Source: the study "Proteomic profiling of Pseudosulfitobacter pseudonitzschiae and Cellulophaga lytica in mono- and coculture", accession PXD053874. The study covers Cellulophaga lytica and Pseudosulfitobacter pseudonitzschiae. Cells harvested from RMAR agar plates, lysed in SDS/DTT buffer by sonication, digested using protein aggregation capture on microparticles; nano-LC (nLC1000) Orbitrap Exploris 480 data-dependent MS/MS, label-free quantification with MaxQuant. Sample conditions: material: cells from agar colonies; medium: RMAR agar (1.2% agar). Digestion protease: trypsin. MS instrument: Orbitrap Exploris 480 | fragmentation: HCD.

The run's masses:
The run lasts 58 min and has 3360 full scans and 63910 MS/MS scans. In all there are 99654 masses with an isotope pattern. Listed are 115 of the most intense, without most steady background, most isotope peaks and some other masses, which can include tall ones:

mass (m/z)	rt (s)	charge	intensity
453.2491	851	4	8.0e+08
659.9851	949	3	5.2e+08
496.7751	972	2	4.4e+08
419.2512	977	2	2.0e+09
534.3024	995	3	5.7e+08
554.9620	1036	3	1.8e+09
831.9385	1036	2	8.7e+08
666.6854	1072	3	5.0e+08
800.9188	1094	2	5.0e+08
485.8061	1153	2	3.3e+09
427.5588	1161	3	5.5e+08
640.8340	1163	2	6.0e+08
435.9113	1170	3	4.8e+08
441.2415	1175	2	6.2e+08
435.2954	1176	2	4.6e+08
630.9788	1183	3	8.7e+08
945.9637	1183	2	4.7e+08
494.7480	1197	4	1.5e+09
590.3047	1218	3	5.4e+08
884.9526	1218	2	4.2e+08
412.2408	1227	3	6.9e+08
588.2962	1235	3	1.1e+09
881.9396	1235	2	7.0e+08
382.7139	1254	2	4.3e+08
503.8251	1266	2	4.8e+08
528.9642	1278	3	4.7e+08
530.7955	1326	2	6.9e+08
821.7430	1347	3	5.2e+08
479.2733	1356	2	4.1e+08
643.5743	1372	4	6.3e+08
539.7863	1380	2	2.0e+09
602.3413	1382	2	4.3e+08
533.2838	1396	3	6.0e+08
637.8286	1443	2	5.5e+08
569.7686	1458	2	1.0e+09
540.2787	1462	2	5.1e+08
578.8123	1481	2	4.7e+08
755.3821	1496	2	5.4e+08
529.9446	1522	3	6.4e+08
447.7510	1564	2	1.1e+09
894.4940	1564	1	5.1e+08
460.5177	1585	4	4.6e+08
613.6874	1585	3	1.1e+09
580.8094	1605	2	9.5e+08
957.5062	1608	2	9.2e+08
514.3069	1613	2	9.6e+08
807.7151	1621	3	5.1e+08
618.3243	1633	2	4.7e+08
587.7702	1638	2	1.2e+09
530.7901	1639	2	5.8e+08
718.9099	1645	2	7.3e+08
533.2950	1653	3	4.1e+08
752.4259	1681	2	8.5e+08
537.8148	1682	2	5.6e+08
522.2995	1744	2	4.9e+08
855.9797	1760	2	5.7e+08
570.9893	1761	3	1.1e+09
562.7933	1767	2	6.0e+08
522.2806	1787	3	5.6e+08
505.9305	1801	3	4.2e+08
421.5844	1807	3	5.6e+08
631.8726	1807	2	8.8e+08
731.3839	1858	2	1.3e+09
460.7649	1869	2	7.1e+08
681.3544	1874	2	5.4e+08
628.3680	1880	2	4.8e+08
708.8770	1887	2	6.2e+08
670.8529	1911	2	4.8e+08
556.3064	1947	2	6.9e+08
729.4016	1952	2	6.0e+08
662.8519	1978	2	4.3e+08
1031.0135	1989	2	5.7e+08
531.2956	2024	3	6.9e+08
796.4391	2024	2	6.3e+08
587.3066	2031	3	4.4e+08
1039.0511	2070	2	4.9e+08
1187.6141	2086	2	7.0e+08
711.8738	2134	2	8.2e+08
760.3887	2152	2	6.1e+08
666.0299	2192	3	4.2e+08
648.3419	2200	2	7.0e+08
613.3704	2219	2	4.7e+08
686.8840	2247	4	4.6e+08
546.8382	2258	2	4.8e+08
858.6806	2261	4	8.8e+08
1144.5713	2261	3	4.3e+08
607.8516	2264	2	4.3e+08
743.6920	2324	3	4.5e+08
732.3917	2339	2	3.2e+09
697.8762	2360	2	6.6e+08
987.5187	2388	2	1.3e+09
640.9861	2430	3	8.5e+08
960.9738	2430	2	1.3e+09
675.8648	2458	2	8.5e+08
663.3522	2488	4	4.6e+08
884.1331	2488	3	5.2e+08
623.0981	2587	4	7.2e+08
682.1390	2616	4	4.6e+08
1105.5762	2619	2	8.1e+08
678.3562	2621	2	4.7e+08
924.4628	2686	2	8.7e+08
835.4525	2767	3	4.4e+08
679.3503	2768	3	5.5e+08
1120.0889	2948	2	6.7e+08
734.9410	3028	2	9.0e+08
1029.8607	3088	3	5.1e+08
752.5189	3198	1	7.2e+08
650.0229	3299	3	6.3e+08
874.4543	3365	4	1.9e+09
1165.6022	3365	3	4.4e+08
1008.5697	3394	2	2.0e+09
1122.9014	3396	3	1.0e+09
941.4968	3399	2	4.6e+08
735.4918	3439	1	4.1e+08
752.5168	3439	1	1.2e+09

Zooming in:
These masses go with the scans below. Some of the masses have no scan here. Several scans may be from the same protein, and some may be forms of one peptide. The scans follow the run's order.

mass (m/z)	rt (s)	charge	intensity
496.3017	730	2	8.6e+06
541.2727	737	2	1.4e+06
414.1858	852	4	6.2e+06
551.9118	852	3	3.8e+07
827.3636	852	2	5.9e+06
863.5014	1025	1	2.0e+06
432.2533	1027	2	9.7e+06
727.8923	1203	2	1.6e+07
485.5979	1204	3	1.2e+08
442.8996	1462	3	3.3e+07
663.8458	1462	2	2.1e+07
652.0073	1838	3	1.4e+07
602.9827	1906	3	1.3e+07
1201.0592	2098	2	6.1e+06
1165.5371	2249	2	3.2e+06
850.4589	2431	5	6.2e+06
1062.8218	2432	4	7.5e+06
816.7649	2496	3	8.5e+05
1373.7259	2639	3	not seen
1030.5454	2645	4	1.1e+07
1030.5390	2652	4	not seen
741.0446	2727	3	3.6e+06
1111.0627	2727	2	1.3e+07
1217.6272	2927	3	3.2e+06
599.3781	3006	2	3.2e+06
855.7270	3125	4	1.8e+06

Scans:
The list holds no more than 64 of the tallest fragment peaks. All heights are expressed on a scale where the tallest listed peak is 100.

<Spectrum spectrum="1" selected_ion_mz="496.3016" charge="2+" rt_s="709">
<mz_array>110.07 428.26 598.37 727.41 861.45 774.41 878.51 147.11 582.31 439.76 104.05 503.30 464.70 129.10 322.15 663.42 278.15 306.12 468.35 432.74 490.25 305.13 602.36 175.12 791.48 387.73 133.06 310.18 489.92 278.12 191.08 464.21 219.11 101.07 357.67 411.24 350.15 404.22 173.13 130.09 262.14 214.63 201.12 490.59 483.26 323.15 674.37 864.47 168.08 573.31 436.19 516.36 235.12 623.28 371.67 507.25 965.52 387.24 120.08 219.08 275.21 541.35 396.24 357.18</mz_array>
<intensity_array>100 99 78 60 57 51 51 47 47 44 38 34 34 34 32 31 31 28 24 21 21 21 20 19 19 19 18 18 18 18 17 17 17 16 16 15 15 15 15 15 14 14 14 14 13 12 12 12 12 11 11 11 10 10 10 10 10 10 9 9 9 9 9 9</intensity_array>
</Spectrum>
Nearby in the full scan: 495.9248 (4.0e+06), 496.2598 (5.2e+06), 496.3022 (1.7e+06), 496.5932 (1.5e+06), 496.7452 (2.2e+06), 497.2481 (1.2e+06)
Peak annotations: 147.11 y1+ +K; 275.21 y2+ +K; 516.36 y4+ +IQ; 663.42 y5+ +F; 791.48 y6+ +Q; 396.24 y6++; 878.51 y7+ +S; 439.76 y7++; 201.12 b2+ +IS; 129.10 y1-H2O+; 130.09 y1-NH3+; 387.73 y6-NH3++; 173.13 a2+; 101.07 Imm-Q; 120.08 Imm-F
Call: ISQFIQKK
Estimated probability: 0.99
Could also be: none close
Apparently also in the isolation window: MSGDVVSAAR [z=2] - 175.12 y1+; 219.08 b2+; 404.22 y4+; 503.30 y5+; 602.36 y6+; 774.41 y8+; 861.45 y9+

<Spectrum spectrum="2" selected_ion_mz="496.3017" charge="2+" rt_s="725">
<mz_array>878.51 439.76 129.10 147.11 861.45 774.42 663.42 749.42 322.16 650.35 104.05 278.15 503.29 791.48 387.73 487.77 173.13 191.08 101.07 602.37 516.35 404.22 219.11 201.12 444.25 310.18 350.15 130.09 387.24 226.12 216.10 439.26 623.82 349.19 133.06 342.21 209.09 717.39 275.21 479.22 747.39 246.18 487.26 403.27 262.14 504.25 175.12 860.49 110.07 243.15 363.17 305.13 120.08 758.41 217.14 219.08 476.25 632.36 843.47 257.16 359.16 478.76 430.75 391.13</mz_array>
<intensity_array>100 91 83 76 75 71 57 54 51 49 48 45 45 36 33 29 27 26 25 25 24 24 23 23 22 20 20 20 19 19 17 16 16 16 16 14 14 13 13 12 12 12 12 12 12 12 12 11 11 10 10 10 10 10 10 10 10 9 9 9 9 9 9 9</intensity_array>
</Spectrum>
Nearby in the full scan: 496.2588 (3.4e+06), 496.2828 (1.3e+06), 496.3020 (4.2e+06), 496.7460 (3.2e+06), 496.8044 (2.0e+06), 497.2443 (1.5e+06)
The same precursor as scan 1 and at about the same time. Recurring here: that scan's b2+, y1+, y2+, y4+, y5+, y6+, y7+ and y7++.
Peak annotations: 147.11 y1+ +K; 275.21 y2+ +K; 403.27 y3+ +Q; 516.35 y4+ +I; 663.42 y5+ +F; 791.48 y6+ +Q; 878.51 y7+ +S; 439.76 y7++; 201.12 b2+ +IS; 476.25 b4+ +QF; 717.39 b6+ +IQ; 129.10 y1-H2O+; 130.09 y1-NH3+; 387.73 y6-NH3++; 430.75 y7-H2O++; 173.13 a2+; 363.17 internal SQF; 101.07 Imm-Q; 120.08 Imm-F
Call: ISQFIQKK
Estimated probability: 0.99
Could also be: none close

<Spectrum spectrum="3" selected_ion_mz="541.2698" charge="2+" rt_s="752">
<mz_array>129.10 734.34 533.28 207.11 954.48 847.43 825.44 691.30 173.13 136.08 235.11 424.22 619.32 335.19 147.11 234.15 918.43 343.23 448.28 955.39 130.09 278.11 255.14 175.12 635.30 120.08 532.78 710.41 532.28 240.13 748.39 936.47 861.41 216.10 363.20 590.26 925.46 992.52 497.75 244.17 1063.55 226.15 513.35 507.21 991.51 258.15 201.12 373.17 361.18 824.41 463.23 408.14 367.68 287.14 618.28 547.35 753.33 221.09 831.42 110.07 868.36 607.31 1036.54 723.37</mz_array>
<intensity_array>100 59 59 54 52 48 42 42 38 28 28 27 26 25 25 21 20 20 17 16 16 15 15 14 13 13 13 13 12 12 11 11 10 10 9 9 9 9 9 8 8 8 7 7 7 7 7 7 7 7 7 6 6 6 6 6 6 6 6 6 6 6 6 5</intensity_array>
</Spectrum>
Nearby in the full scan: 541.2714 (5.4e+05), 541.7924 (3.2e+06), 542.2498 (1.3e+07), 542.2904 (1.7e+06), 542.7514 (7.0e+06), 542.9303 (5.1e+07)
Peak annotations: 175.12 y1+ +R; 532.28 y4+ +NKD; 619.32 y5+ +S; 734.34 y6+ +D; 367.68 y6++; 847.43 y7+ +I; 424.22 y7++; 497.75 y8++ +F; 235.11 b2+ +SF; 207.11 a2+; 120.08 Imm-F
Call: SFIDSNKDR
Estimated probability: 0.95
Could also be: none close
Apparently also in the isolation window: YGGITNDEGR [z=2] - 221.09 b2+; 278.11 b3+; 361.18 y3+; 590.26 y5+; 691.30 y6+; 861.41 y8+; 918.43 y9+

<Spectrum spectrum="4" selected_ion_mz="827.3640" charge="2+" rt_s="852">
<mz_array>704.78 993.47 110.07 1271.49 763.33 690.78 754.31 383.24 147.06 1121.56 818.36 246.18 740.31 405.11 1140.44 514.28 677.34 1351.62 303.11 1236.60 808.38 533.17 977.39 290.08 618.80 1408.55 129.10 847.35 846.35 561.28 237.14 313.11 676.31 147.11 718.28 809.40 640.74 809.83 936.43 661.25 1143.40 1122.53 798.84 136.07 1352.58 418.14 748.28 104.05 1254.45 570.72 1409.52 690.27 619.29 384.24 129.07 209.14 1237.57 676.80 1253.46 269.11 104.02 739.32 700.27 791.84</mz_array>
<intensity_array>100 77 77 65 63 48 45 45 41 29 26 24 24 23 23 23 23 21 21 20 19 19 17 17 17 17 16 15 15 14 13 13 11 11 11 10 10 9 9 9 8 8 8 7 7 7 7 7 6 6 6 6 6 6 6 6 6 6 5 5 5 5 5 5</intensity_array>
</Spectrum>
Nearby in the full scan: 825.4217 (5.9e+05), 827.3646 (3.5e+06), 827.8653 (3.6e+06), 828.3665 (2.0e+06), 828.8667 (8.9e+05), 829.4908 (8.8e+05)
Peak annotations: 147.11 y1+ +K; 246.18 y2+ +V; 383.24 y3+ +H; 514.28 y4+ +M; 677.34 y5+ +Y; 808.38 y6+ +M; 936.43 y7+ +Q; 993.47 y8+ +G; 1121.56 y9+ +K; 561.28 y9++; 1236.60 y10+ +D; 618.80 y10++; 1351.62 y11+ +D; 676.31 y11++; 763.33 y12++ +C[+71.0371]; 798.84 y13++ +A; 129.07 b2+ +GA; 303.11 b3+ +C[+71.0371]; 418.14 b4+ +D; 533.17 b5+ +D; 661.25 b6+ +K; 718.28 b7+ +G; 846.35 b8+ +Q; 977.39 b9+ +M; 1140.44 b10+ +Y; 570.72 b10++; 1271.49 b11+ +M; 1408.55 b12+ +H; 704.78 b12++; 754.31 b13++ +V; 129.10 y1-H2O+; 700.27 b7-H2O+; 1253.46 b11-H2O+; 1254.45 b11-NH3+; 818.36 prec-H2O++; 209.14 internal HV-CO; 237.14 internal HV; 269.11 internal MH; 290.08 internal C[+71.0371]D; 405.11 internal C[+71.0371]DD; 104.05 Imm-M; 110.07 Imm-H; 136.07 Imm-Y; 847.35 b8+ 13C
Call: GAC[+71.0371]DDKGQMYMHVK
Estimated probability: 0.90
Could also be: none close

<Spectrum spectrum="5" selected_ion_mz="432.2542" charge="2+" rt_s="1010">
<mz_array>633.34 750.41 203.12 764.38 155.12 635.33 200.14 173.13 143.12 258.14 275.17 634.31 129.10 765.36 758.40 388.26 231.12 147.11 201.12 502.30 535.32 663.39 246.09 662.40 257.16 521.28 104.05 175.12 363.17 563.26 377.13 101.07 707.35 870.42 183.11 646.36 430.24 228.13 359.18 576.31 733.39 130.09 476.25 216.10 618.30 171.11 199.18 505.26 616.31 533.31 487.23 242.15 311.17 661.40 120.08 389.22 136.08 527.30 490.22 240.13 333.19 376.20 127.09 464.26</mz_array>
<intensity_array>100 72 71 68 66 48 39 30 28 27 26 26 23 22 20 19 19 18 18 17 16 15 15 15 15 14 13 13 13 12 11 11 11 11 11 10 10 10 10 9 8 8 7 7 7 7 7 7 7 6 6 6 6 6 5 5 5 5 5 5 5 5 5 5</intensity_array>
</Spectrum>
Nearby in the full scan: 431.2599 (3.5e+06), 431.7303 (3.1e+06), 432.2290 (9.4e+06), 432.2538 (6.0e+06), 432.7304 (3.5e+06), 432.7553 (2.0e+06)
Compared with scan 1, this peptide measures about 128.09 Da lighter. The peaks in common include scan 1's b2+ and y1+. Moved by the same mass: that scan's y4+ to 388.26 (y3+ here), y5+ to 535.32 (y4+ here), y6+ to 663.39 (y5+ here), y7+ to 750.41 (y6+ here).
Peak annotations: 147.11 y1+ +K; 275.17 y2+ +Q; 388.26 y3+ +I; 535.32 y4+ +F; 663.39 y5+ +Q; 750.41 y6+ +S; 201.12 b2+ +IS; 476.25 b4+ +QF; 129.10 y1-H2O+; 130.09 y1-NH3+; 257.16 y2-H2O+; 258.14 y2-NH3+; 646.36 y5-NH3+; 733.39 y6-NH3+; 183.11 b2-H2O+; 311.17 b3-H2O+; 173.13 a2+; 363.17 internal SQF; 389.22 internal QFI; 101.07 Imm-Q; 120.08 Imm-F
Call: ISQFIQK
Estimated probability: 0.99
Could also be: none close
Apparently also in the isolation window: GIGPTYMDKTGR [z=3] - 171.11 b2+; 175.12 y1+; 228.13 b3+; 333.19 y3+; 576.31 y5+; 707.35 y6+; 870.42 y7+

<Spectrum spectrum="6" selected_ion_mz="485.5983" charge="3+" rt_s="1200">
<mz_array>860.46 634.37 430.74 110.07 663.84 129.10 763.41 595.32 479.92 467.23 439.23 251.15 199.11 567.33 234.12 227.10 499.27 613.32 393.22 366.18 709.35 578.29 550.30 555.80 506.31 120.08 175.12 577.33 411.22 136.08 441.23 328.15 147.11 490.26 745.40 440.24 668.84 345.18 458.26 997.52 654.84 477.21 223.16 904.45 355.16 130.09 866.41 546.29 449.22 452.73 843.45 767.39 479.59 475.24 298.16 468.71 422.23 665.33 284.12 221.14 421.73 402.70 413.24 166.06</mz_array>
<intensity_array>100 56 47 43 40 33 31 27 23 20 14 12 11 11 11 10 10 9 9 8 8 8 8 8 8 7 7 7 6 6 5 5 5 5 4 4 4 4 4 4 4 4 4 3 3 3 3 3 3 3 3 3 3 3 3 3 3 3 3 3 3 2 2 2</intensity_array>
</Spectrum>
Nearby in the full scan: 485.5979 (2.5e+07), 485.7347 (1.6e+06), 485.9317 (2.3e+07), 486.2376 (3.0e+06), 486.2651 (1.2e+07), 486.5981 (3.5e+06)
Peak annotations: 175.12 y1+ +R; 393.22 y3+ +FA; 506.31 y4+ +I; 634.37 y6+ +GA; 763.41 y7+ +E; 860.46 y8+ +P; 430.74 y8++; 997.52 y9+ +H; 499.27 y9++; 555.80 y10++ +L; 613.32 y11++ +D; 663.84 y12++ +T; 345.18 b3+ +KTD; 458.26 b4+ +L; 595.32 b5+ +H; 298.16 b5++; 475.24 b9++; 745.40 y7-H2O+; 421.73 y8-H2O++; 490.26 y9-H2O++; 654.84 y12-H2O++; 328.15 b3-NH3+; 441.23 b4-NH3+; 578.29 b5-NH3+; 402.70 b7-NH3++; 567.33 a5+; 479.59 prec-H2O+++; 479.92 prec-NH3+++; 199.11 internal PE-CO; 223.16 internal LH-CO; 227.10 internal PE; 251.15 internal LH; 284.12 internal PEG; 355.16 internal PEGA; 366.18 internal DLH; 467.23 internal TDLH; 110.07 Imm-H; 120.08 Imm-F; 422.23 y8-H2O++ 13C
Call: KTDLHPEGAIFAR
Estimated probability: 0.99
Could also be: none close

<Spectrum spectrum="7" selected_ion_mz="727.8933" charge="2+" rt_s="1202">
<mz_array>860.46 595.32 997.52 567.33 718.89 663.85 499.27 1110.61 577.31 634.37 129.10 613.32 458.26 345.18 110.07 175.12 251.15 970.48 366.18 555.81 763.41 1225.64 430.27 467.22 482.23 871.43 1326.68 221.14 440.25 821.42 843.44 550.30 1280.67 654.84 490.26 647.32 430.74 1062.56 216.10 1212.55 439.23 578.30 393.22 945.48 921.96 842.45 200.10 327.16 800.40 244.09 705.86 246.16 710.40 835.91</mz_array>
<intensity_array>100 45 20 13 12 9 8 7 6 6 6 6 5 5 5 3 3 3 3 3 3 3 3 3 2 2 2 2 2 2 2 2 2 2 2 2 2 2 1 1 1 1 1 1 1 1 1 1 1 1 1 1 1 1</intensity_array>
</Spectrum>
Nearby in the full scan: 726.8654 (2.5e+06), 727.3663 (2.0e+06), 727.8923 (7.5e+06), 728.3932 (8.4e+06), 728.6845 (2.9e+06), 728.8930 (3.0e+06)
Same neutral mass as scan 6, in a different charge state and at about the same time. The peaks in common include scan 6's y7+, y8+, y8++, y9+, y9++, y10++, y11++ and y12++.
Peak annotations: 175.12 y1+ +R; 246.16 y2+ +A; 393.22 y3+ +F; 634.37 y6+ +GAI; 763.41 y7+ +E; 860.46 y8+ +P; 430.74 y8++; 997.52 y9+ +H; 499.27 y9++; 1110.61 y10+ +L; 555.81 y10++; 1225.64 y11+ +D; 613.32 y11++; 1326.68 y12+ +T; 663.85 y12++; 345.18 b3+ +KTD; 458.26 b4+ +L; 595.32 b5+ +H; 1062.56 b10+; 1280.67 b12+ +FA; 842.45 y8-H2O+; 843.44 y8-NH3+; 490.26 y9-H2O++; 654.84 y12-H2O++; 327.16 b3-H2O+; 440.25 b4-H2O+; 577.31 b5-H2O+; 430.27 a4+; 567.33 a5+; 718.89 prec-H2O++; 251.15 internal LH; 366.18 internal DLH; 467.22 internal TDLH; 110.07 Imm-H
Call: KTDLHPEGAIFAR
Estimated probability: 0.99
Could also be: none close

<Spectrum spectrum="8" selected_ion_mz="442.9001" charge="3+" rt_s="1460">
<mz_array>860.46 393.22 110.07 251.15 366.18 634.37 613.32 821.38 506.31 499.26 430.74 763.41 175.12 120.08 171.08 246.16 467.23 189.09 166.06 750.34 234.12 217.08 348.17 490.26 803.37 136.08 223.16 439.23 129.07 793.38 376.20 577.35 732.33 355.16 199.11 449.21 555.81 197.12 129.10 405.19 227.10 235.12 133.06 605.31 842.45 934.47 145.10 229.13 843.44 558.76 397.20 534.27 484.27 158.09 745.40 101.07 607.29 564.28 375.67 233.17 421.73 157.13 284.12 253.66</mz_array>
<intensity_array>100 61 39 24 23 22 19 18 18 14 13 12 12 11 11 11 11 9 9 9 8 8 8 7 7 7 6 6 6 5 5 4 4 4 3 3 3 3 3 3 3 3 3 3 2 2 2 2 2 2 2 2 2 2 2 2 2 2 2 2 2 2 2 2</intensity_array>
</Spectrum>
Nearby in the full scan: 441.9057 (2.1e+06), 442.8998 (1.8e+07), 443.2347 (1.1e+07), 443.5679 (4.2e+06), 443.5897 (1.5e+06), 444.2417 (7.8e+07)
Against scan 7, the neutral mass is about 128.09 Da lighter. Recurring here: that scan's y3+, y6+, y7+, y8+, y8++, y9++, y10++ and y11++. Shifted by that mass: that scan's b3+ to 217.08 (b2+ here), b5+ to 467.23 (b4+ here), b10+ to 934.47 (b9+ here).
Peak annotations: 175.12 y1+ +R; 246.16 y2+ +A; 393.22 y3+ +F; 197.12 y3++; 506.31 y4+ +I; 253.66 y4++; 577.35 y5+ +A; 634.37 y6+ +G; 763.41 y7+ +E; 860.46 y8+ +P; 430.74 y8++; 499.26 y9++ +H; 555.81 y10++ +L; 613.32 y11++ +D; 217.08 b2+ +TD; 467.23 b4+ +LH; 564.28 b5+ +P; 750.34 b7+ +EG; 375.67 b7++; 821.38 b8+ +A; 934.47 b9+ +I; 158.09 y1-NH3+; 229.13 y2-NH3+; 376.20 y3-NH3+; 745.40 y7-H2O+; 842.45 y8-H2O+; 843.44 y8-NH3+; 421.73 y8-H2O++; 490.26 y9-H2O++; 449.21 b4-H2O+; 732.33 b7-H2O+; 803.37 b8-H2O+; 189.09 a2+; 439.23 a4+; 793.38 a8+; 101.07 internal GA-CO; 129.07 internal GA; 199.11 internal PE-CO; 223.16 internal LH-CO; 227.10 internal PE; 235.12 internal HP; 251.15 internal LH; 284.12 internal PEG; 355.16 internal PEGA; 366.18 internal DLH; 110.07 Imm-H; 120.08 Imm-F
Call: TDLHPEGAIFAR
Estimated probability: 0.99
Could also be: none close

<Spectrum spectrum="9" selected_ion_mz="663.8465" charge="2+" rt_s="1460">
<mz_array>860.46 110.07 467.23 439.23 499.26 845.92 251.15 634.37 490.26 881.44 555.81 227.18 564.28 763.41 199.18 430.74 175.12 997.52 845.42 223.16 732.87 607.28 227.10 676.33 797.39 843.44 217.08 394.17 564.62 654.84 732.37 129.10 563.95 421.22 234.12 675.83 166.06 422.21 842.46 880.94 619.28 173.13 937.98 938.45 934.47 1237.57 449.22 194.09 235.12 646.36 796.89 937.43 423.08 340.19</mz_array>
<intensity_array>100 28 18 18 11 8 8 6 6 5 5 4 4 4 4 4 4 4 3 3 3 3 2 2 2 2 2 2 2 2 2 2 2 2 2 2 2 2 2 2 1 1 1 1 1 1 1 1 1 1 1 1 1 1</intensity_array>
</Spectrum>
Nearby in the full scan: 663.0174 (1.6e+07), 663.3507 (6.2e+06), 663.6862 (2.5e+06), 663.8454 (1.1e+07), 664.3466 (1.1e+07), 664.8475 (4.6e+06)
Same neutral mass as scan 8, in a different charge state and at about the same time. The peaks in common include that scan's b9+, y1+, y6+, y7+, y8+, y8++, y9++ and y10++.
Peak annotations: 175.12 y1+ +R; 634.37 y6+; 763.41 y7+ +E; 860.46 y8+ +P; 430.74 y8++; 997.52 y9+ +H; 499.26 y9++; 555.81 y10++ +L; 217.08 b2+ +TD; 467.23 b4+ +LH; 564.28 b5+ +P; 934.47 b9+; 842.46 y8-H2O+; 843.44 y8-NH3+; 490.26 y9-H2O++; 449.22 b4-H2O+; 439.23 a4+; 654.84 prec-H2O++; 223.16 internal LH-CO; 227.10 internal PE; 235.12 internal HP; 251.15 internal LH; 110.07 Imm-H
Call: TDLHPEGAIFAR
Estimated probability: 0.99
Could also be: none close

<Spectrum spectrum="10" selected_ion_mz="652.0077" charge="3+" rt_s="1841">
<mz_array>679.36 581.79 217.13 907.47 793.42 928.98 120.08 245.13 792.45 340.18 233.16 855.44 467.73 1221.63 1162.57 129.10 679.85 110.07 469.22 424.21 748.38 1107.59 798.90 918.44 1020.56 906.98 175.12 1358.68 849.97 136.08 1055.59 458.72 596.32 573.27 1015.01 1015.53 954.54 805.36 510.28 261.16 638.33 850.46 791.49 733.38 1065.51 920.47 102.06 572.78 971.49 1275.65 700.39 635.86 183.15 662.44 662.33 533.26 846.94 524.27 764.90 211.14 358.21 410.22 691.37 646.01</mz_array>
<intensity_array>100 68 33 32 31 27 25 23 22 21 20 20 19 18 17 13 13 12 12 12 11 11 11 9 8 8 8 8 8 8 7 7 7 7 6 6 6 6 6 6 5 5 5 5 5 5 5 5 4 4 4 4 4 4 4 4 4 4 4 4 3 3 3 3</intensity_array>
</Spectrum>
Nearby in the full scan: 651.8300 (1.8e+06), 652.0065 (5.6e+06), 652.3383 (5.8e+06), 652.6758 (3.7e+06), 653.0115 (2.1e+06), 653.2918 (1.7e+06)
Peak annotations: -
Call: no confident match

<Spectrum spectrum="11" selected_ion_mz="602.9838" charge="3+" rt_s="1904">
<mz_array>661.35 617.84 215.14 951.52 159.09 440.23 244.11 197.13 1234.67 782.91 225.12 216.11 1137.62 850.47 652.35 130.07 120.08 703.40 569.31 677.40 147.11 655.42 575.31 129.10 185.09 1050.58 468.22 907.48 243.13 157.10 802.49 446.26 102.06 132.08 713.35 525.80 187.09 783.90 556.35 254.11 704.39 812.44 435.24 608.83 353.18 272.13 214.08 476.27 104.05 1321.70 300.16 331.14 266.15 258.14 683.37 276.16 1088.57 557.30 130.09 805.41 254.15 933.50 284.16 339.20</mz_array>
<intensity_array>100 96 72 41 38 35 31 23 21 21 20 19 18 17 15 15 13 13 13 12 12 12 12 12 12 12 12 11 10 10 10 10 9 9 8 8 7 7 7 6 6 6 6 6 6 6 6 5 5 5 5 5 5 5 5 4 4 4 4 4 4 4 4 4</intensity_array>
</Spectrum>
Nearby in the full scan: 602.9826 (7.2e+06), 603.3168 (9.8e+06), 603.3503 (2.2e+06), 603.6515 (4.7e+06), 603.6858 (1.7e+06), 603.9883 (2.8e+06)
Peak annotations: -
Call: none found

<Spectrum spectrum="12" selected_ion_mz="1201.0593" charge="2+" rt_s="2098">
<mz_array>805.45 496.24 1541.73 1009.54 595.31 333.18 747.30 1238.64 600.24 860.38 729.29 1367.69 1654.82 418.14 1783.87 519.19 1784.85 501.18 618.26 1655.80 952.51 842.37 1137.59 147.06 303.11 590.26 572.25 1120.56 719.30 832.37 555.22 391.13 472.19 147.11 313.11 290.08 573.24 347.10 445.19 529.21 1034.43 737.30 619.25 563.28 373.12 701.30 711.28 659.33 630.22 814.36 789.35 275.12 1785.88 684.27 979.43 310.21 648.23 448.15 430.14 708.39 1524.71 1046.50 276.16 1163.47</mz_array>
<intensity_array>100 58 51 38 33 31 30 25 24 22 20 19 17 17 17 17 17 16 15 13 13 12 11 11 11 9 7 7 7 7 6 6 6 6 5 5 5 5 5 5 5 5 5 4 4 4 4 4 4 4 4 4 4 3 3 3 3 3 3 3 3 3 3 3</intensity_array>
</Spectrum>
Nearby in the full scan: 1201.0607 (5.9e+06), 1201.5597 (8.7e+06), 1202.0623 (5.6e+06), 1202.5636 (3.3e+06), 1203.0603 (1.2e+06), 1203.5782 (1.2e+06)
Peak annotations: 147.11 y1+ +K; 276.16 y2+ +E; 333.18 y3+ +G; 496.24 y4+ +Y; 595.31 y5+ +V; 708.39 y6+ +I; 805.45 y7+ +P; 952.51 y8+ +F; 1009.54 y9+ +G; 1137.59 y10+ +Q; 1238.64 y11+ +T; 1367.69 y12+ +E; 1541.73 y13+ +C[+71.0371]; 1654.82 y14+ +I; 1783.87 y15+ +E; 303.11 b3+ +AGC[+71.0371]; 418.14 b4+ +D; 519.19 b5+ +T; 618.26 b6+ +V; 747.30 b7+ +E; 860.38 b8+ +I; 1034.43 b9+ +C[+71.0371]; 1163.47 b10+ +E; 1120.56 y10-NH3+; 1524.71 y13-NH3+; 501.18 b5-H2O+; 600.24 b6-H2O+; 729.29 b7-H2O+; 842.37 b8-H2O+; 275.12 a3+; 590.26 a6+; 290.08 internal C[+71.0371]D; 310.21 internal PIV; 347.10 internal GC[+71.0371]D; 373.12 internal C[+71.0371]DT-H2O; 391.13 internal C[+71.0371]DT; 445.19 internal DTVE; 448.15 internal GC[+71.0371]DT
Call: AGC[+71.0371]DTVEIC[+71.0371]ETQGFPIVYGEK
Estimated probability: 0.90
Could also be: none close

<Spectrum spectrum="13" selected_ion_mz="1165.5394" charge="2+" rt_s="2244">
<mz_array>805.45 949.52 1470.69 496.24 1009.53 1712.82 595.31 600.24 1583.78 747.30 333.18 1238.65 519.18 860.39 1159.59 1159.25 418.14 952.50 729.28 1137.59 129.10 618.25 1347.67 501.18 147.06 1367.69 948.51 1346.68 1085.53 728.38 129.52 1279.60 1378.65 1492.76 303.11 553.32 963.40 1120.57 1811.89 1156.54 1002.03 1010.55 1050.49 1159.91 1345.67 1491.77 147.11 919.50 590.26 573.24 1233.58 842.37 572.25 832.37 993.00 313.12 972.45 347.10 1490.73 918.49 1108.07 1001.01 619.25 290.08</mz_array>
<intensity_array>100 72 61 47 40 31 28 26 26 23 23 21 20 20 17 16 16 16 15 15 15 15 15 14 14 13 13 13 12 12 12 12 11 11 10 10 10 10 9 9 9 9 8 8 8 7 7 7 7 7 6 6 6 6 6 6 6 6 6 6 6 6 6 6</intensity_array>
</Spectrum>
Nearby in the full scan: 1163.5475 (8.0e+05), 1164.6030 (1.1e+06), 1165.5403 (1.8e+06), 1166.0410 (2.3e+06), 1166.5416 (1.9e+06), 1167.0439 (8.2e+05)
Relative to scan 12, this peptide measures about 71.04 Da lighter. Recurring here: that scan's y4+, y5+, y7+, y8+, y9+, y10+, y11+ and y12+. Moved by the same mass: scan 12's b4+ to 347.10 (b3+ here), b9+ to 963.40 (b8+ here).
Peak annotations: 147.11 y1+ +K; 333.18 y3+ +GE; 496.24 y4+ +Y; 595.31 y5+ +V; 805.45 y7+ +PI; 952.50 y8+ +F; 1009.53 y9+ +G; 1137.59 y10+ +Q; 1238.65 y11+ +T; 1367.69 y12+ +E; 347.10 b3+ +GC[+71.0371]D; 963.40 b8+; 129.10 y1-H2O+; 1120.57 y10-NH3+; 1156.54 prec-H2O++
Call: GC[+71.0371]DTVEIC[+71.0371]ETQGFPIVYGEK
Estimated probability: 0.90
Could also be: none close

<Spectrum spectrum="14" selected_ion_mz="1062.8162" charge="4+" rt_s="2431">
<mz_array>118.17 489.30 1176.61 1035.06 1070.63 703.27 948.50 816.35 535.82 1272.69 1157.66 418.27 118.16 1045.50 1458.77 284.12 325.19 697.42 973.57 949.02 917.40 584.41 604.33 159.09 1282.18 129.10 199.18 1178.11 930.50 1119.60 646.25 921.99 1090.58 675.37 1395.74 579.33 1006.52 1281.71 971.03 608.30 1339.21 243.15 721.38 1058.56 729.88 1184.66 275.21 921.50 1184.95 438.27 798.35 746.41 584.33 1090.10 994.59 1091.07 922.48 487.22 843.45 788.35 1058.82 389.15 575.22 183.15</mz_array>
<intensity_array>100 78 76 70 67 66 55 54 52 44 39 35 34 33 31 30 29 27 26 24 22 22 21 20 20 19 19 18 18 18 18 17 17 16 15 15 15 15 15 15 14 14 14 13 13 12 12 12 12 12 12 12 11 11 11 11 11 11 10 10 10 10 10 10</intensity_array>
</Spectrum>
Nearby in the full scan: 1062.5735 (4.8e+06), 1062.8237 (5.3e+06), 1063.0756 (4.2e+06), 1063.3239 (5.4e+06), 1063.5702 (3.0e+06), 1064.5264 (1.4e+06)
Peak annotations: 275.21 y2+ +KK; 584.41 y5+ +PVI; 973.57 y8+ +PYE; 1070.63 y9+ +P; 535.82 y9++; 1157.66 y10+ +S; 579.33 y10++; 1272.69 y11+ +D; 1458.77 y12+ +W; 729.88 y12++; 949.02 y16++; 1006.52 y17++ +D; 1090.58 y19++ +PA; 584.33 b5+; 697.42 b6+ +L; 994.59 b9+ +PTV; 921.50 b16++; 971.03 b17++ +V; 1035.06 b18++ +Q; 746.41 b20+++ +PA; 1176.61 b21++ +D; 1339.21 b24++ +PIN[+0.9840]; 1395.74 b25++ +L; 129.10 y1-H2O+; 721.38 y12-NH3++; 199.18 a2+; 1058.56 prec-NH3++++; 243.15 internal NK; 284.12 internal PAD; 325.19 internal VQP; 389.15 internal WDS; 487.22 internal PPYE; 159.09 Imm-W; 1058.82 prec-NH3++++ 13C
Call: IINKDLPTVLVYGHYDVQPADPIN[+0.9840]LWDSPPYEPVIKK
Estimated probability: 0.90
Could also be: none close

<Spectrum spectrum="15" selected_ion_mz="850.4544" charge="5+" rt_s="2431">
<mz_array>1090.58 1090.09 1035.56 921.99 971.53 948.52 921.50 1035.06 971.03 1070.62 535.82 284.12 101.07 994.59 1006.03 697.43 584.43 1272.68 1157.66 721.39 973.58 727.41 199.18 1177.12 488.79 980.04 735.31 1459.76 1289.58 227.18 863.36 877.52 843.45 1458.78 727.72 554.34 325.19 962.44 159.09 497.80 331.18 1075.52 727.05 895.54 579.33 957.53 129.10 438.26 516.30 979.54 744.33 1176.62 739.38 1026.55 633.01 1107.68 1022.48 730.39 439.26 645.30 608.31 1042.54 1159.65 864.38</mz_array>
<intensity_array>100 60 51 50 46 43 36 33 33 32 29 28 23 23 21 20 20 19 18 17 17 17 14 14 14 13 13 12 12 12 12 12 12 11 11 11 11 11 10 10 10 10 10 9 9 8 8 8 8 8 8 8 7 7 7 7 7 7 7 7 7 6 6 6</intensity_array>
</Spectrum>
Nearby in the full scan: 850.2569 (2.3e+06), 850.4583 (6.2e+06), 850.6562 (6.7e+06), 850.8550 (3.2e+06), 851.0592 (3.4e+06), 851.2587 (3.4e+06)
Peak annotations: 973.58 y8+; 1070.62 y9+ +P; 535.82 y9++; 1157.66 y10+ +S; 579.33 y10++; 1272.68 y11+ +D; 1458.78 y12+ +W; 843.45 y14++ +NL; 948.52 y16++ +PI; 1006.03 y17++ +D; 1090.09 y19++ +PA; 727.05 y19+++; 227.18 b2+ +II; 697.43 b6+; 895.54 b8+ +PT; 994.59 b9+ +V; 497.80 b9++; 1107.68 b10+ +L; 554.34 b10++; 921.50 b16++; 971.03 b17++ +V; 1035.06 b18++ +Q; 1176.62 b21++ +PAD; 129.10 y1-H2O+; 877.52 b8-H2O+; 439.26 b8-H2O++; 488.79 b9-H2O++; 1026.55 b18-NH3++; 199.18 a2+; 284.12 internal PAD; 325.19 internal VQP; 608.31 internal PADPIN; 739.38 internal PINLWD; 101.07 Imm-Q; 159.09 Imm-W; 921.99 b16++ 13C; 971.53 b17++ 13C; 1035.56 b18++ 13C; 1177.12 b21++ 13C
Call: IINKDLPTVLVYGHYDVQPADPINLWDSPPYEPVIKK with an M+1 precursor
Estimated probability: 0.65
Could also be: IINKDLPTVLVYGHYDVQ[+0.9840]PADPINLWDSPPYEPVIKK, probability 0.20

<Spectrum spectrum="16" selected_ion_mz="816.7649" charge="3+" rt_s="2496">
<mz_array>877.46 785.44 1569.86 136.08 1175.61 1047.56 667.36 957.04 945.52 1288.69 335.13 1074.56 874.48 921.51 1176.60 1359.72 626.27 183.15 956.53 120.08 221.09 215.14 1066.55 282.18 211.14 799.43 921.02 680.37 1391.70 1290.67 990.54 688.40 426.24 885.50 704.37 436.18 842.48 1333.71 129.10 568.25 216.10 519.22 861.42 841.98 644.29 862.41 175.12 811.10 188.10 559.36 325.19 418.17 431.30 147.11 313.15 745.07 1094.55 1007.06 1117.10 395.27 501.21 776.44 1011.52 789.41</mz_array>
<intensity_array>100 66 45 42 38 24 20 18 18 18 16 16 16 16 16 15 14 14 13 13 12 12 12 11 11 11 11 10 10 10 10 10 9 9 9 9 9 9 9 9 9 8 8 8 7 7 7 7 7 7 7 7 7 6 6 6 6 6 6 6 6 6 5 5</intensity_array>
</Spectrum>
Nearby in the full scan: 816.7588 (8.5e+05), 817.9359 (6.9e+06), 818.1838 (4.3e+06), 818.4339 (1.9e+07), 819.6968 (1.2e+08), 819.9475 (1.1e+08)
Peak annotations: 147.11 y1+ +K; 431.30 y4+ +GKV; 559.36 y5+ +Q; 688.40 y6+ +E; 874.48 y7+ +W; 945.52 y8+ +A; 1074.56 y9+ +E; 1175.61 y10+ +T; 1288.69 y11+ +L; 1359.72 y12+ +A; 680.37 y12++; 1569.86 y14+ +PI; 785.44 y14++; 841.98 y15++ +I; 885.50 y16++ +S; 921.02 y17++ +A; 956.53 y18++ +A; 1007.06 y19++ +T; 221.09 b2+ +YG; 335.13 b3+ +N; 436.18 b4+ +T; 129.10 y1-H2O+; 776.44 y14-H2O++; 418.17 b4-H2O+; 519.22 b5-H2O+; 861.42 b9-H2O+; 862.41 b9-NH3+; 811.10 prec-NH3+++; 183.15 internal IP-CO; 188.10 internal NT-CO; 211.14 internal IP; 215.14 internal LT; 216.10 internal NT; 282.18 internal PIA; 395.27 internal IPIA; 501.21 internal WEQG; 136.08 Imm-Y; 842.48 y15++ 13C; 921.51 y17++ 13C; 957.04 y18++ 13C
Call: YGNTTAASIPIALTEAWEQGKVK
Estimated probability: 0.99
Could also be: none close

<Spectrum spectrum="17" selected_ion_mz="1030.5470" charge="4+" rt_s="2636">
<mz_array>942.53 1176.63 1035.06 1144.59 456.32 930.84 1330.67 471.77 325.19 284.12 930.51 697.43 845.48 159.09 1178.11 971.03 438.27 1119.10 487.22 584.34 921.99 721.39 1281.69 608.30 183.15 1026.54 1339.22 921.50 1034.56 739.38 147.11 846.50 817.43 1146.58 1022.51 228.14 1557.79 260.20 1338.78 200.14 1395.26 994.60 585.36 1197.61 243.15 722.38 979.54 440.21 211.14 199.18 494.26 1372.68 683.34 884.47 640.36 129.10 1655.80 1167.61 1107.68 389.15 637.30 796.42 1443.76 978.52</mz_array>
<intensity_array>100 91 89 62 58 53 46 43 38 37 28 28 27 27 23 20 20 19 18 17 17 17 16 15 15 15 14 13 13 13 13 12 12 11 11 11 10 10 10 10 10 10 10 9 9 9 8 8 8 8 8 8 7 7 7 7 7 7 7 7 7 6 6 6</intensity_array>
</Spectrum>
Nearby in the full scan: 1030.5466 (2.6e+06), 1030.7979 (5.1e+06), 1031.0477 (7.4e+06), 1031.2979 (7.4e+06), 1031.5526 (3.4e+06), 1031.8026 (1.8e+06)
Against scan 14, this peptide measures about 129.08 Da lighter. Shared peaks include scan 14's b6+, b9+, b16++, b17++, b18++ and b21++. Moved by the same mass, divided by the ion's charge: that scan's y16++ to 884.47 (y15++ here).
Peak annotations: 147.11 y1+ +K; 260.20 y2+ +I; 456.32 y4+ +PV; 585.36 y5+ +E; 845.48 y7+ +PY; 942.53 y8+ +P; 471.77 y8++; 1144.59 y10+ +DS; 1330.67 y11+ +W; 1443.76 y12+ +L; 722.38 y12++; 1557.79 y13+ +N; 884.47 y15++ +PI; 584.34 b5+; 697.43 b6+ +L; 994.60 b9+ +PTV; 1107.68 b10+ +L; 921.50 b16++; 971.03 b17++ +V; 1035.06 b18++ +Q; 1119.10 b20++ +PA; 1176.63 b21++ +D; 1281.69 b23++ +PI; 1395.26 b25++ +NL; 930.51 b25+++; 129.10 y1-H2O+; 1026.54 b18-NH3++; 1167.61 b21-H2O++; 199.18 a2+; 183.15 internal LP-CO; 200.14 internal IN-CO; 211.14 internal LP; 228.14 internal IN; 243.15 internal NK; 284.12 internal PAD; 325.19 internal VQP; 389.15 internal WDS; 438.27 internal PINL; 440.21 internal DVQP; 487.22 internal PPYE; 494.26 internal PADPI; 608.30 internal PADPIN; 683.34 internal PPYEPV; 739.38 internal PINLWD; 159.09 Imm-W; 930.84 b25+++ 13C
Call: IINKDLPTVLVYGHYDVQPADPINLWDSPPYEPVIK
Estimated probability: 0.99
Could also be: none close

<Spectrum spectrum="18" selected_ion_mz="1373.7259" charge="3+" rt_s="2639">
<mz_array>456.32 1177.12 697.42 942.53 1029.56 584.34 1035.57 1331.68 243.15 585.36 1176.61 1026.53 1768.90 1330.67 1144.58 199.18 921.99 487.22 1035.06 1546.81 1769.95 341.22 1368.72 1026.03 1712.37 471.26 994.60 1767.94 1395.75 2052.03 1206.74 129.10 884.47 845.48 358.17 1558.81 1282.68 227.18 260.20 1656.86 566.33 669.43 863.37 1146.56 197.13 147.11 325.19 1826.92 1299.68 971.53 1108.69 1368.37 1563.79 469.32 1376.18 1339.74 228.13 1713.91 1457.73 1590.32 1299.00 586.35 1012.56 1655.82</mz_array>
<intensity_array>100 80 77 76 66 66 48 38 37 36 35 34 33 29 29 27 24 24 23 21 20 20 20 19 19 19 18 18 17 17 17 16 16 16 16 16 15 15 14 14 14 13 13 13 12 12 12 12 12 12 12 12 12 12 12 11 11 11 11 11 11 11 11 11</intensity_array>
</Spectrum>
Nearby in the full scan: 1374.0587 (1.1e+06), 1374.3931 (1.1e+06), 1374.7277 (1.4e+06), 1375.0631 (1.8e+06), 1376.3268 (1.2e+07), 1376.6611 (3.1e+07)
The same neutral mass as scan 17, in a different charge state and at about the same time. Shared peaks include that scan's y2+, y4+, y5+, y7+, y8+, y10+, y11+ and y15++.
Peak annotations: 147.11 y1+ +K; 260.20 y2+ +I; 456.32 y4+ +PV; 585.36 y5+ +E; 845.48 y7+ +PY; 942.53 y8+ +P; 1029.56 y9+ +S; 1144.58 y10+ +D; 1330.67 y11+ +W; 1767.94 y15+; 884.47 y15++; 1026.03 y18++ +PAD; 227.18 b2+ +II; 341.22 b3+ +N; 469.32 b4+ +K; 584.34 b5+ +D; 697.42 b6+ +L; 994.60 b9+ +PTV; 1206.74 b11+ +LV; 1035.06 b18++; 1176.61 b21++ +PAD; 129.10 y1-H2O+; 566.33 b5-H2O+; 1026.53 b18-NH3++; 199.18 a2+; 669.43 a6+; 197.13 internal PV; 228.13 internal IN; 243.15 internal NK; 325.19 internal VQP; 358.17 internal NKD; 471.26 internal INKD; 487.22 internal PPYE; 1035.57 b18++ 13C; 1177.12 b21++ 13C; 1331.68 y11+ 13C
Call: IINKDLPTVLVYGHYDVQPADPINLWDSPPYEPVIK
Estimated probability: 0.99
Could also be: none close

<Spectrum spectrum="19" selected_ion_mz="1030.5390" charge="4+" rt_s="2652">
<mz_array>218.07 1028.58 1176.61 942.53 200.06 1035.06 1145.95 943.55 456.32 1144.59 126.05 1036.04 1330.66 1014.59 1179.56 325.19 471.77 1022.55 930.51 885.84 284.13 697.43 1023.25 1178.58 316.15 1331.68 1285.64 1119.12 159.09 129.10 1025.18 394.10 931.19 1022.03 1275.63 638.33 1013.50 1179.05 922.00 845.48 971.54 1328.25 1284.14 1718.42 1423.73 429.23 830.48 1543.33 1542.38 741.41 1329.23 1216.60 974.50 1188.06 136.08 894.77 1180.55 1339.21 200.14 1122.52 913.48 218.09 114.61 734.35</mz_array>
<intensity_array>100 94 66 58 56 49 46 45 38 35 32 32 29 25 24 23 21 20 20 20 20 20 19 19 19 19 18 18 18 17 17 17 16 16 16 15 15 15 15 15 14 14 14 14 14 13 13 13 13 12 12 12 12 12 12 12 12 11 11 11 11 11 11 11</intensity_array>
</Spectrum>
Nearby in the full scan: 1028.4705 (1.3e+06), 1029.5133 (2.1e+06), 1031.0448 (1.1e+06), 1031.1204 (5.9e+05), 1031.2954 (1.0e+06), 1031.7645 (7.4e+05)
The same neutral mass as scan 18, in a different charge state and at about the same time. The peaks in common include that scan's b6+, b18++, b21++, y4+, y7+, y8+, y10+ and y11+.
Peak annotations: 456.32 y4+; 845.48 y7+ +PYE; 942.53 y8+ +P; 471.77 y8++; 1144.59 y10+ +DS; 1330.66 y11+ +W; 697.43 b6+; 1035.06 b18++; 1119.12 b20++ +PA; 1176.61 b21++ +D; 930.51 b25+++; 129.10 y1-H2O+; 284.13 internal PAD; 325.19 internal VQP; 136.08 Imm-Y; 159.09 Imm-W
Call: IINKDLPTVLVYGHYDVQPADPINLWDSPPYEPVIK
Estimated probability: 0.90
Could also be: none close

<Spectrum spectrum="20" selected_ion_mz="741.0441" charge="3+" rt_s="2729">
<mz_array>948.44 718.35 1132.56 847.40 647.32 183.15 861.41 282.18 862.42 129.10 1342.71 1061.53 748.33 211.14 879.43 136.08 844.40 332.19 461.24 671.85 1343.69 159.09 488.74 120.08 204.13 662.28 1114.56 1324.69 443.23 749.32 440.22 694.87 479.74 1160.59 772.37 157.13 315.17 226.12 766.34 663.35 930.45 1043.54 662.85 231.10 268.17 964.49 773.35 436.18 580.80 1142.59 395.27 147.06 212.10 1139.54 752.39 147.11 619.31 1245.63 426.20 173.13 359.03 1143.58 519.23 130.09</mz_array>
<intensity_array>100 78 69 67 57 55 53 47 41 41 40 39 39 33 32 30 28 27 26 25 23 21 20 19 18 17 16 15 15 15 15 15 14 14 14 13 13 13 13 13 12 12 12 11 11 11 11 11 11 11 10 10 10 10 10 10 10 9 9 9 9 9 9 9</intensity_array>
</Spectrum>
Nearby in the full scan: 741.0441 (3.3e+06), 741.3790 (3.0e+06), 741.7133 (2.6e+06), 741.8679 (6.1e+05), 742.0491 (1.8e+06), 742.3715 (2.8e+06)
Compared with scan 16, this peptide measures about 227.16 Da lighter. Shared peaks include scan 16's b4+ and y1+. Shifted by that mass: scan 16's y4+ to 204.13 (y2+ here), y5+ to 332.19 (y3+ here), y6+ to 461.24 (y4+ here), y7+ to 647.32 (y5+ here), y8+ to 718.35 (y6+ here).
Peak annotations: 147.11 y1+ +K; 204.13 y2+ +G; 332.19 y3+ +Q; 461.24 y4+ +E; 647.32 y5+ +W; 718.35 y6+ +A; 847.40 y7+ +E; 948.44 y8+ +T; 1061.53 y9+ +L; 1132.56 y10+ +A; 1245.63 y11+ +I; 1342.71 y12+ +P; 671.85 y12++; 436.18 b4+; 766.34 b8+; 879.43 b9+ +I; 1160.59 b12+ +PIA; 129.10 y1-H2O+; 130.09 y1-NH3+; 315.17 y3-NH3+; 443.23 y4-H2O+; 1114.56 y10-H2O+; 1324.69 y12-H2O+; 662.85 y12-H2O++; 663.35 y12-NH3++; 519.23 b5-H2O+; 662.28 b7-NH3+; 748.33 b8-H2O+; 749.32 b8-NH3+; 861.41 b9-H2O+; 1142.59 b12-H2O+; 1143.58 b12-NH3+; 183.15 internal IP-CO; 211.14 internal IP; 231.10 internal TE; 282.18 internal PIA; 395.27 internal IPIA; 136.08 Imm-Y; 159.09 Imm-W
Call: YGNTTAASIPIALTEAWEQGK
Estimated probability: 0.99
Could also be: none close

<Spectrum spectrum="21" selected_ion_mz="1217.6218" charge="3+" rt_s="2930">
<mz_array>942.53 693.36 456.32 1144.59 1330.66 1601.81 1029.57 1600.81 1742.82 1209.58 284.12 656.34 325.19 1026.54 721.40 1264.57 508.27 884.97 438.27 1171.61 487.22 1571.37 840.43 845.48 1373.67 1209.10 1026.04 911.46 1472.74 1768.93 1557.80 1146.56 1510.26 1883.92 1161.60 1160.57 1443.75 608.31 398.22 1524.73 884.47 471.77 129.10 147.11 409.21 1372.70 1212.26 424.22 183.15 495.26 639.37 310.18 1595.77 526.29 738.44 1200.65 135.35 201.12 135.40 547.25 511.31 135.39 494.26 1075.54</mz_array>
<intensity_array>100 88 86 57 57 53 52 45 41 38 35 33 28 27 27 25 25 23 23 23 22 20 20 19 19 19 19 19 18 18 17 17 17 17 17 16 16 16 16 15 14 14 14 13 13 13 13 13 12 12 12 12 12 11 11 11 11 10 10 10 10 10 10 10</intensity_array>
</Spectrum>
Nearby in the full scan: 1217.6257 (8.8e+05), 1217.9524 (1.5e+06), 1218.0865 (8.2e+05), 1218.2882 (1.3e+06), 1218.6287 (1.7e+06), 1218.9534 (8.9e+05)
Compared with scan 19, this peptide measures about 468.28 Da lighter. Recurring here: scan 19's y4+, y7+, y8+, y8++, y10+ and y11+.
Peak annotations: 147.11 y1+ +K; 456.32 y4+ +PVI; 845.48 y7+ +PYE; 942.53 y8+ +P; 471.77 y8++; 1029.57 y9+ +S; 1144.59 y10+ +D; 1330.66 y11+ +W; 1443.75 y12+ +L; 1557.80 y13+ +N; 884.47 y15++ +PI; 1026.04 y18++ +PAD; 526.29 b5+; 639.37 b6+ +L; 738.44 b7+ +V; 1373.67 b12+; 1472.74 b13+ +V; 1600.81 b14+ +Q; 1883.92 b17+ +PAD; 129.10 y1-H2O+; 409.21 b4-H2O+; 508.27 b5-H2O+; 840.43 b15-H2O++; 1524.73 b27-H2O++; 201.12 a2+; 284.12 internal PAD; 325.19 internal VQP; 438.27 internal PINL; 487.22 internal PPYE; 494.26 internal PADPI; 608.31 internal PADPIN; 884.97 y15++ 13C; 1026.54 y18++ 13C; 1601.81 b14+ 13C
Call: DLPTVLVYGHYDVQPADPINLWDSPPYEPVIK
Estimated probability: 0.99
Could also be: none close

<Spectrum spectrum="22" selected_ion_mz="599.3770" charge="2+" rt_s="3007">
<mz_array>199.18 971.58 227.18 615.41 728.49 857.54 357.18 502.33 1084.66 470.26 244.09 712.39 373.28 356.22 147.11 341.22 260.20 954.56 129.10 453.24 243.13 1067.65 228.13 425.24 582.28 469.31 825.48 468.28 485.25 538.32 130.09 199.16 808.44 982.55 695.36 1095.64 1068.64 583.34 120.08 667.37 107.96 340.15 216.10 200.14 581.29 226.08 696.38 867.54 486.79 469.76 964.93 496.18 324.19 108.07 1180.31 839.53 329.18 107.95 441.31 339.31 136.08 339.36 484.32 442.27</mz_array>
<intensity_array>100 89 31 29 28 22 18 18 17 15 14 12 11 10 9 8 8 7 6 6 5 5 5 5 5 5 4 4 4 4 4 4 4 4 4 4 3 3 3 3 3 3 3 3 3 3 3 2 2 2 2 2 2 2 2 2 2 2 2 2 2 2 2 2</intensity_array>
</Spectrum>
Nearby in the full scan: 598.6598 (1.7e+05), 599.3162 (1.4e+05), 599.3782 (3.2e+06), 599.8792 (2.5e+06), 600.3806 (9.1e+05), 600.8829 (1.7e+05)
Peak annotations: 147.11 y1+ +K; 260.20 y2+ +L; 373.28 y3+ +L; 502.33 y4+ +E; 615.41 y5+ +I; 728.49 y6+ +L; 857.54 y7+ +E; 971.58 y8+ +N; 1084.66 y9+ +L; 227.18 b2+ +LL; 341.22 b3+ +N; 470.26 b4+ +E; 129.10 y1-H2O+; 130.09 y1-NH3+; 484.32 y4-H2O+; 839.53 y7-H2O+; 954.56 y8-NH3+; 324.19 b3-NH3+; 453.24 b4-NH3+; 199.18 a2+; 442.27 a4+; 200.14 internal LN-CO; 216.10 internal NE-CO; 226.08 internal NE-H2O; 228.13 internal LN; 243.13 internal EL; 244.09 internal NE; 356.22 internal ELI; 357.18 internal LNE; 469.31 internal LIEL
Call: LLNELIELLK
Estimated probability: 0.99
Could also be: none close

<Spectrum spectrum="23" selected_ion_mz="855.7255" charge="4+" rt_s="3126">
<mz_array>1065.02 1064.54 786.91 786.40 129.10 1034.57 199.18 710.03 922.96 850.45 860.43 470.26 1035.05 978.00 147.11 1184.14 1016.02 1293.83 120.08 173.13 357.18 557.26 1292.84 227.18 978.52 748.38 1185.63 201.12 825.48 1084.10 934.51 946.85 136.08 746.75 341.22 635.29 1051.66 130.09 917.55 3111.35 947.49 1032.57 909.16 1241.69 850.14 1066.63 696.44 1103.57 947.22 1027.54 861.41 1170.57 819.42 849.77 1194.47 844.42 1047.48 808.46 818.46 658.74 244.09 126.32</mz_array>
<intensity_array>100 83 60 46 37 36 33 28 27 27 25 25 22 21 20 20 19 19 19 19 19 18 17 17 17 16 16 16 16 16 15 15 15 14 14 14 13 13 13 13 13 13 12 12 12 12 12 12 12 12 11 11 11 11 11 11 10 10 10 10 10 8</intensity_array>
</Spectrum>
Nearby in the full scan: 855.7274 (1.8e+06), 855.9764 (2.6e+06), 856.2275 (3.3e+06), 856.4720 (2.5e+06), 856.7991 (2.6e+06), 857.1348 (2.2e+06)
Compared with scan 22, the neutral mass is about 2222.13 Da heavier. The peaks in common include scan 22's b2+, b3+, b4+ and y1+.
Peak annotations: 147.11 y1+ +K; 818.46 y8+; 917.55 y9+ +V; 1032.57 y10+ +D; 786.40 y15++; 922.96 y18++ +SAD; 1016.02 y20++ +SV; 1064.54 y21++ +P; 710.03 y21+++; 1241.69 y24++ +LKI; 227.18 b2+ +LL; 341.22 b3+ +N; 470.26 b4+ +E; 696.44 b6+ +LI; 825.48 b7+ +E; 1051.66 b9+ +LL; 1292.84 b11+ +KI; 129.10 y1-H2O+; 130.09 y1-NH3+; 808.46 b7-NH3+; 199.18 a2+; 357.18 internal LNE; 557.26 internal PSVSAD; 136.08 Imm-Y; 786.91 y15++ 13C
Call: LLNELIELLKIPSVSADPAYAHDVLTTADAVK
Estimated probability: 0.90
Could also be: none close

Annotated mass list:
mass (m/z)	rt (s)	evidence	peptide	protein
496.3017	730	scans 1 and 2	ISQFIQKK	fabH
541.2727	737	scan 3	SFIDSNKDR	Beta-Ala-His dipeptidase (F0RA92)
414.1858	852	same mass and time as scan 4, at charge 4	GAC[+71.0371]DDKGQMYMHVK	Beta-Ala-His dipeptidase (F0RA92)
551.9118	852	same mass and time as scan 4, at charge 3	GAC[+71.0371]DDKGQMYMHVK	Beta-Ala-His dipeptidase (F0RA92)
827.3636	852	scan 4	GAC[+71.0371]DDKGQMYMHVK	Beta-Ala-His dipeptidase (F0RA92)
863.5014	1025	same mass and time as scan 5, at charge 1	ISQFIQK	fabH
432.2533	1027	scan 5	ISQFIQK	fabH
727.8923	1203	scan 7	KTDLHPEGAIFAR	Beta-Ala-His dipeptidase (F0RA92)
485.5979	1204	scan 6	KTDLHPEGAIFAR	Beta-Ala-His dipeptidase (F0RA92)
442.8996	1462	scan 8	TDLHPEGAIFAR	Beta-Ala-His dipeptidase (F0RA92)
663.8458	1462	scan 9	TDLHPEGAIFAR	Beta-Ala-His dipeptidase (F0RA92)
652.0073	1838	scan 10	unlabelled	-
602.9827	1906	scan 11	unlabelled	-
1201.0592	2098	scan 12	AGC[+71.0371]DTVEIC[+71.0371]ETQGFPIVYGEK	Beta-Ala-His dipeptidase (F0RA92)
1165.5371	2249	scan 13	GC[+71.0371]DTVEIC[+71.0371]ETQGFPIVYGEK	Beta-Ala-His dipeptidase (F0RA92)
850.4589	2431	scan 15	IINKDLPTVLVYGHYDVQPADPINLWDSPPYEPVIKK with an M+1 precursor (uncertain)	Beta-Ala-His dipeptidase (F0RA92)
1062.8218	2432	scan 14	IINKDLPTVLVYGHYDVQPADPIN[+0.9840]LWDSPPYEPVIKK	Beta-Ala-His dipeptidase (F0RA92)
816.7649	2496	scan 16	YGNTTAASIPIALTEAWEQGKVK	fabH
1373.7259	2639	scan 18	IINKDLPTVLVYGHYDVQPADPINLWDSPPYEPVIK	Beta-Ala-His dipeptidase (F0RA92)
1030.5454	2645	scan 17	IINKDLPTVLVYGHYDVQPADPINLWDSPPYEPVIK	Beta-Ala-His dipeptidase (F0RA92)
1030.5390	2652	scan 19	IINKDLPTVLVYGHYDVQPADPINLWDSPPYEPVIK	Beta-Ala-His dipeptidase (F0RA92)
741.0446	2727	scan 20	YGNTTAASIPIALTEAWEQGK	fabH
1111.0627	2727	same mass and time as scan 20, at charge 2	YGNTTAASIPIALTEAWEQGK	fabH
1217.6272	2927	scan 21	DLPTVLVYGHYDVQPADPINLWDSPPYEPVIK	Beta-Ala-His dipeptidase (F0RA92)
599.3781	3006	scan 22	LLNELIELLK	Beta-Ala-His dipeptidase (F0RA92)
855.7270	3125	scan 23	LLNELIELLKIPSVSADPAYAHDVLTTADAVK	Beta-Ala-His dipeptidase (F0RA92)

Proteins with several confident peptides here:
- Scans 1, 2, 5, 16 and 20: 4 peptides of Beta-ketoacyl-[acyl-carrier-protein] synthase III (fabH, F0R9Z7). These scans cover residues 269-276 and 291-313 of its 336 residues.
- Scans 3, 4, 6, 7, 8, 9, 12, 13, 14, 15, 17, 18, 19, 21, 22 and 23: 11 peptides of Beta-Ala-His dipeptidase (Celly_1612, F0RA92). These scans cover residues 6-46 and 52-135 of its 462 residues.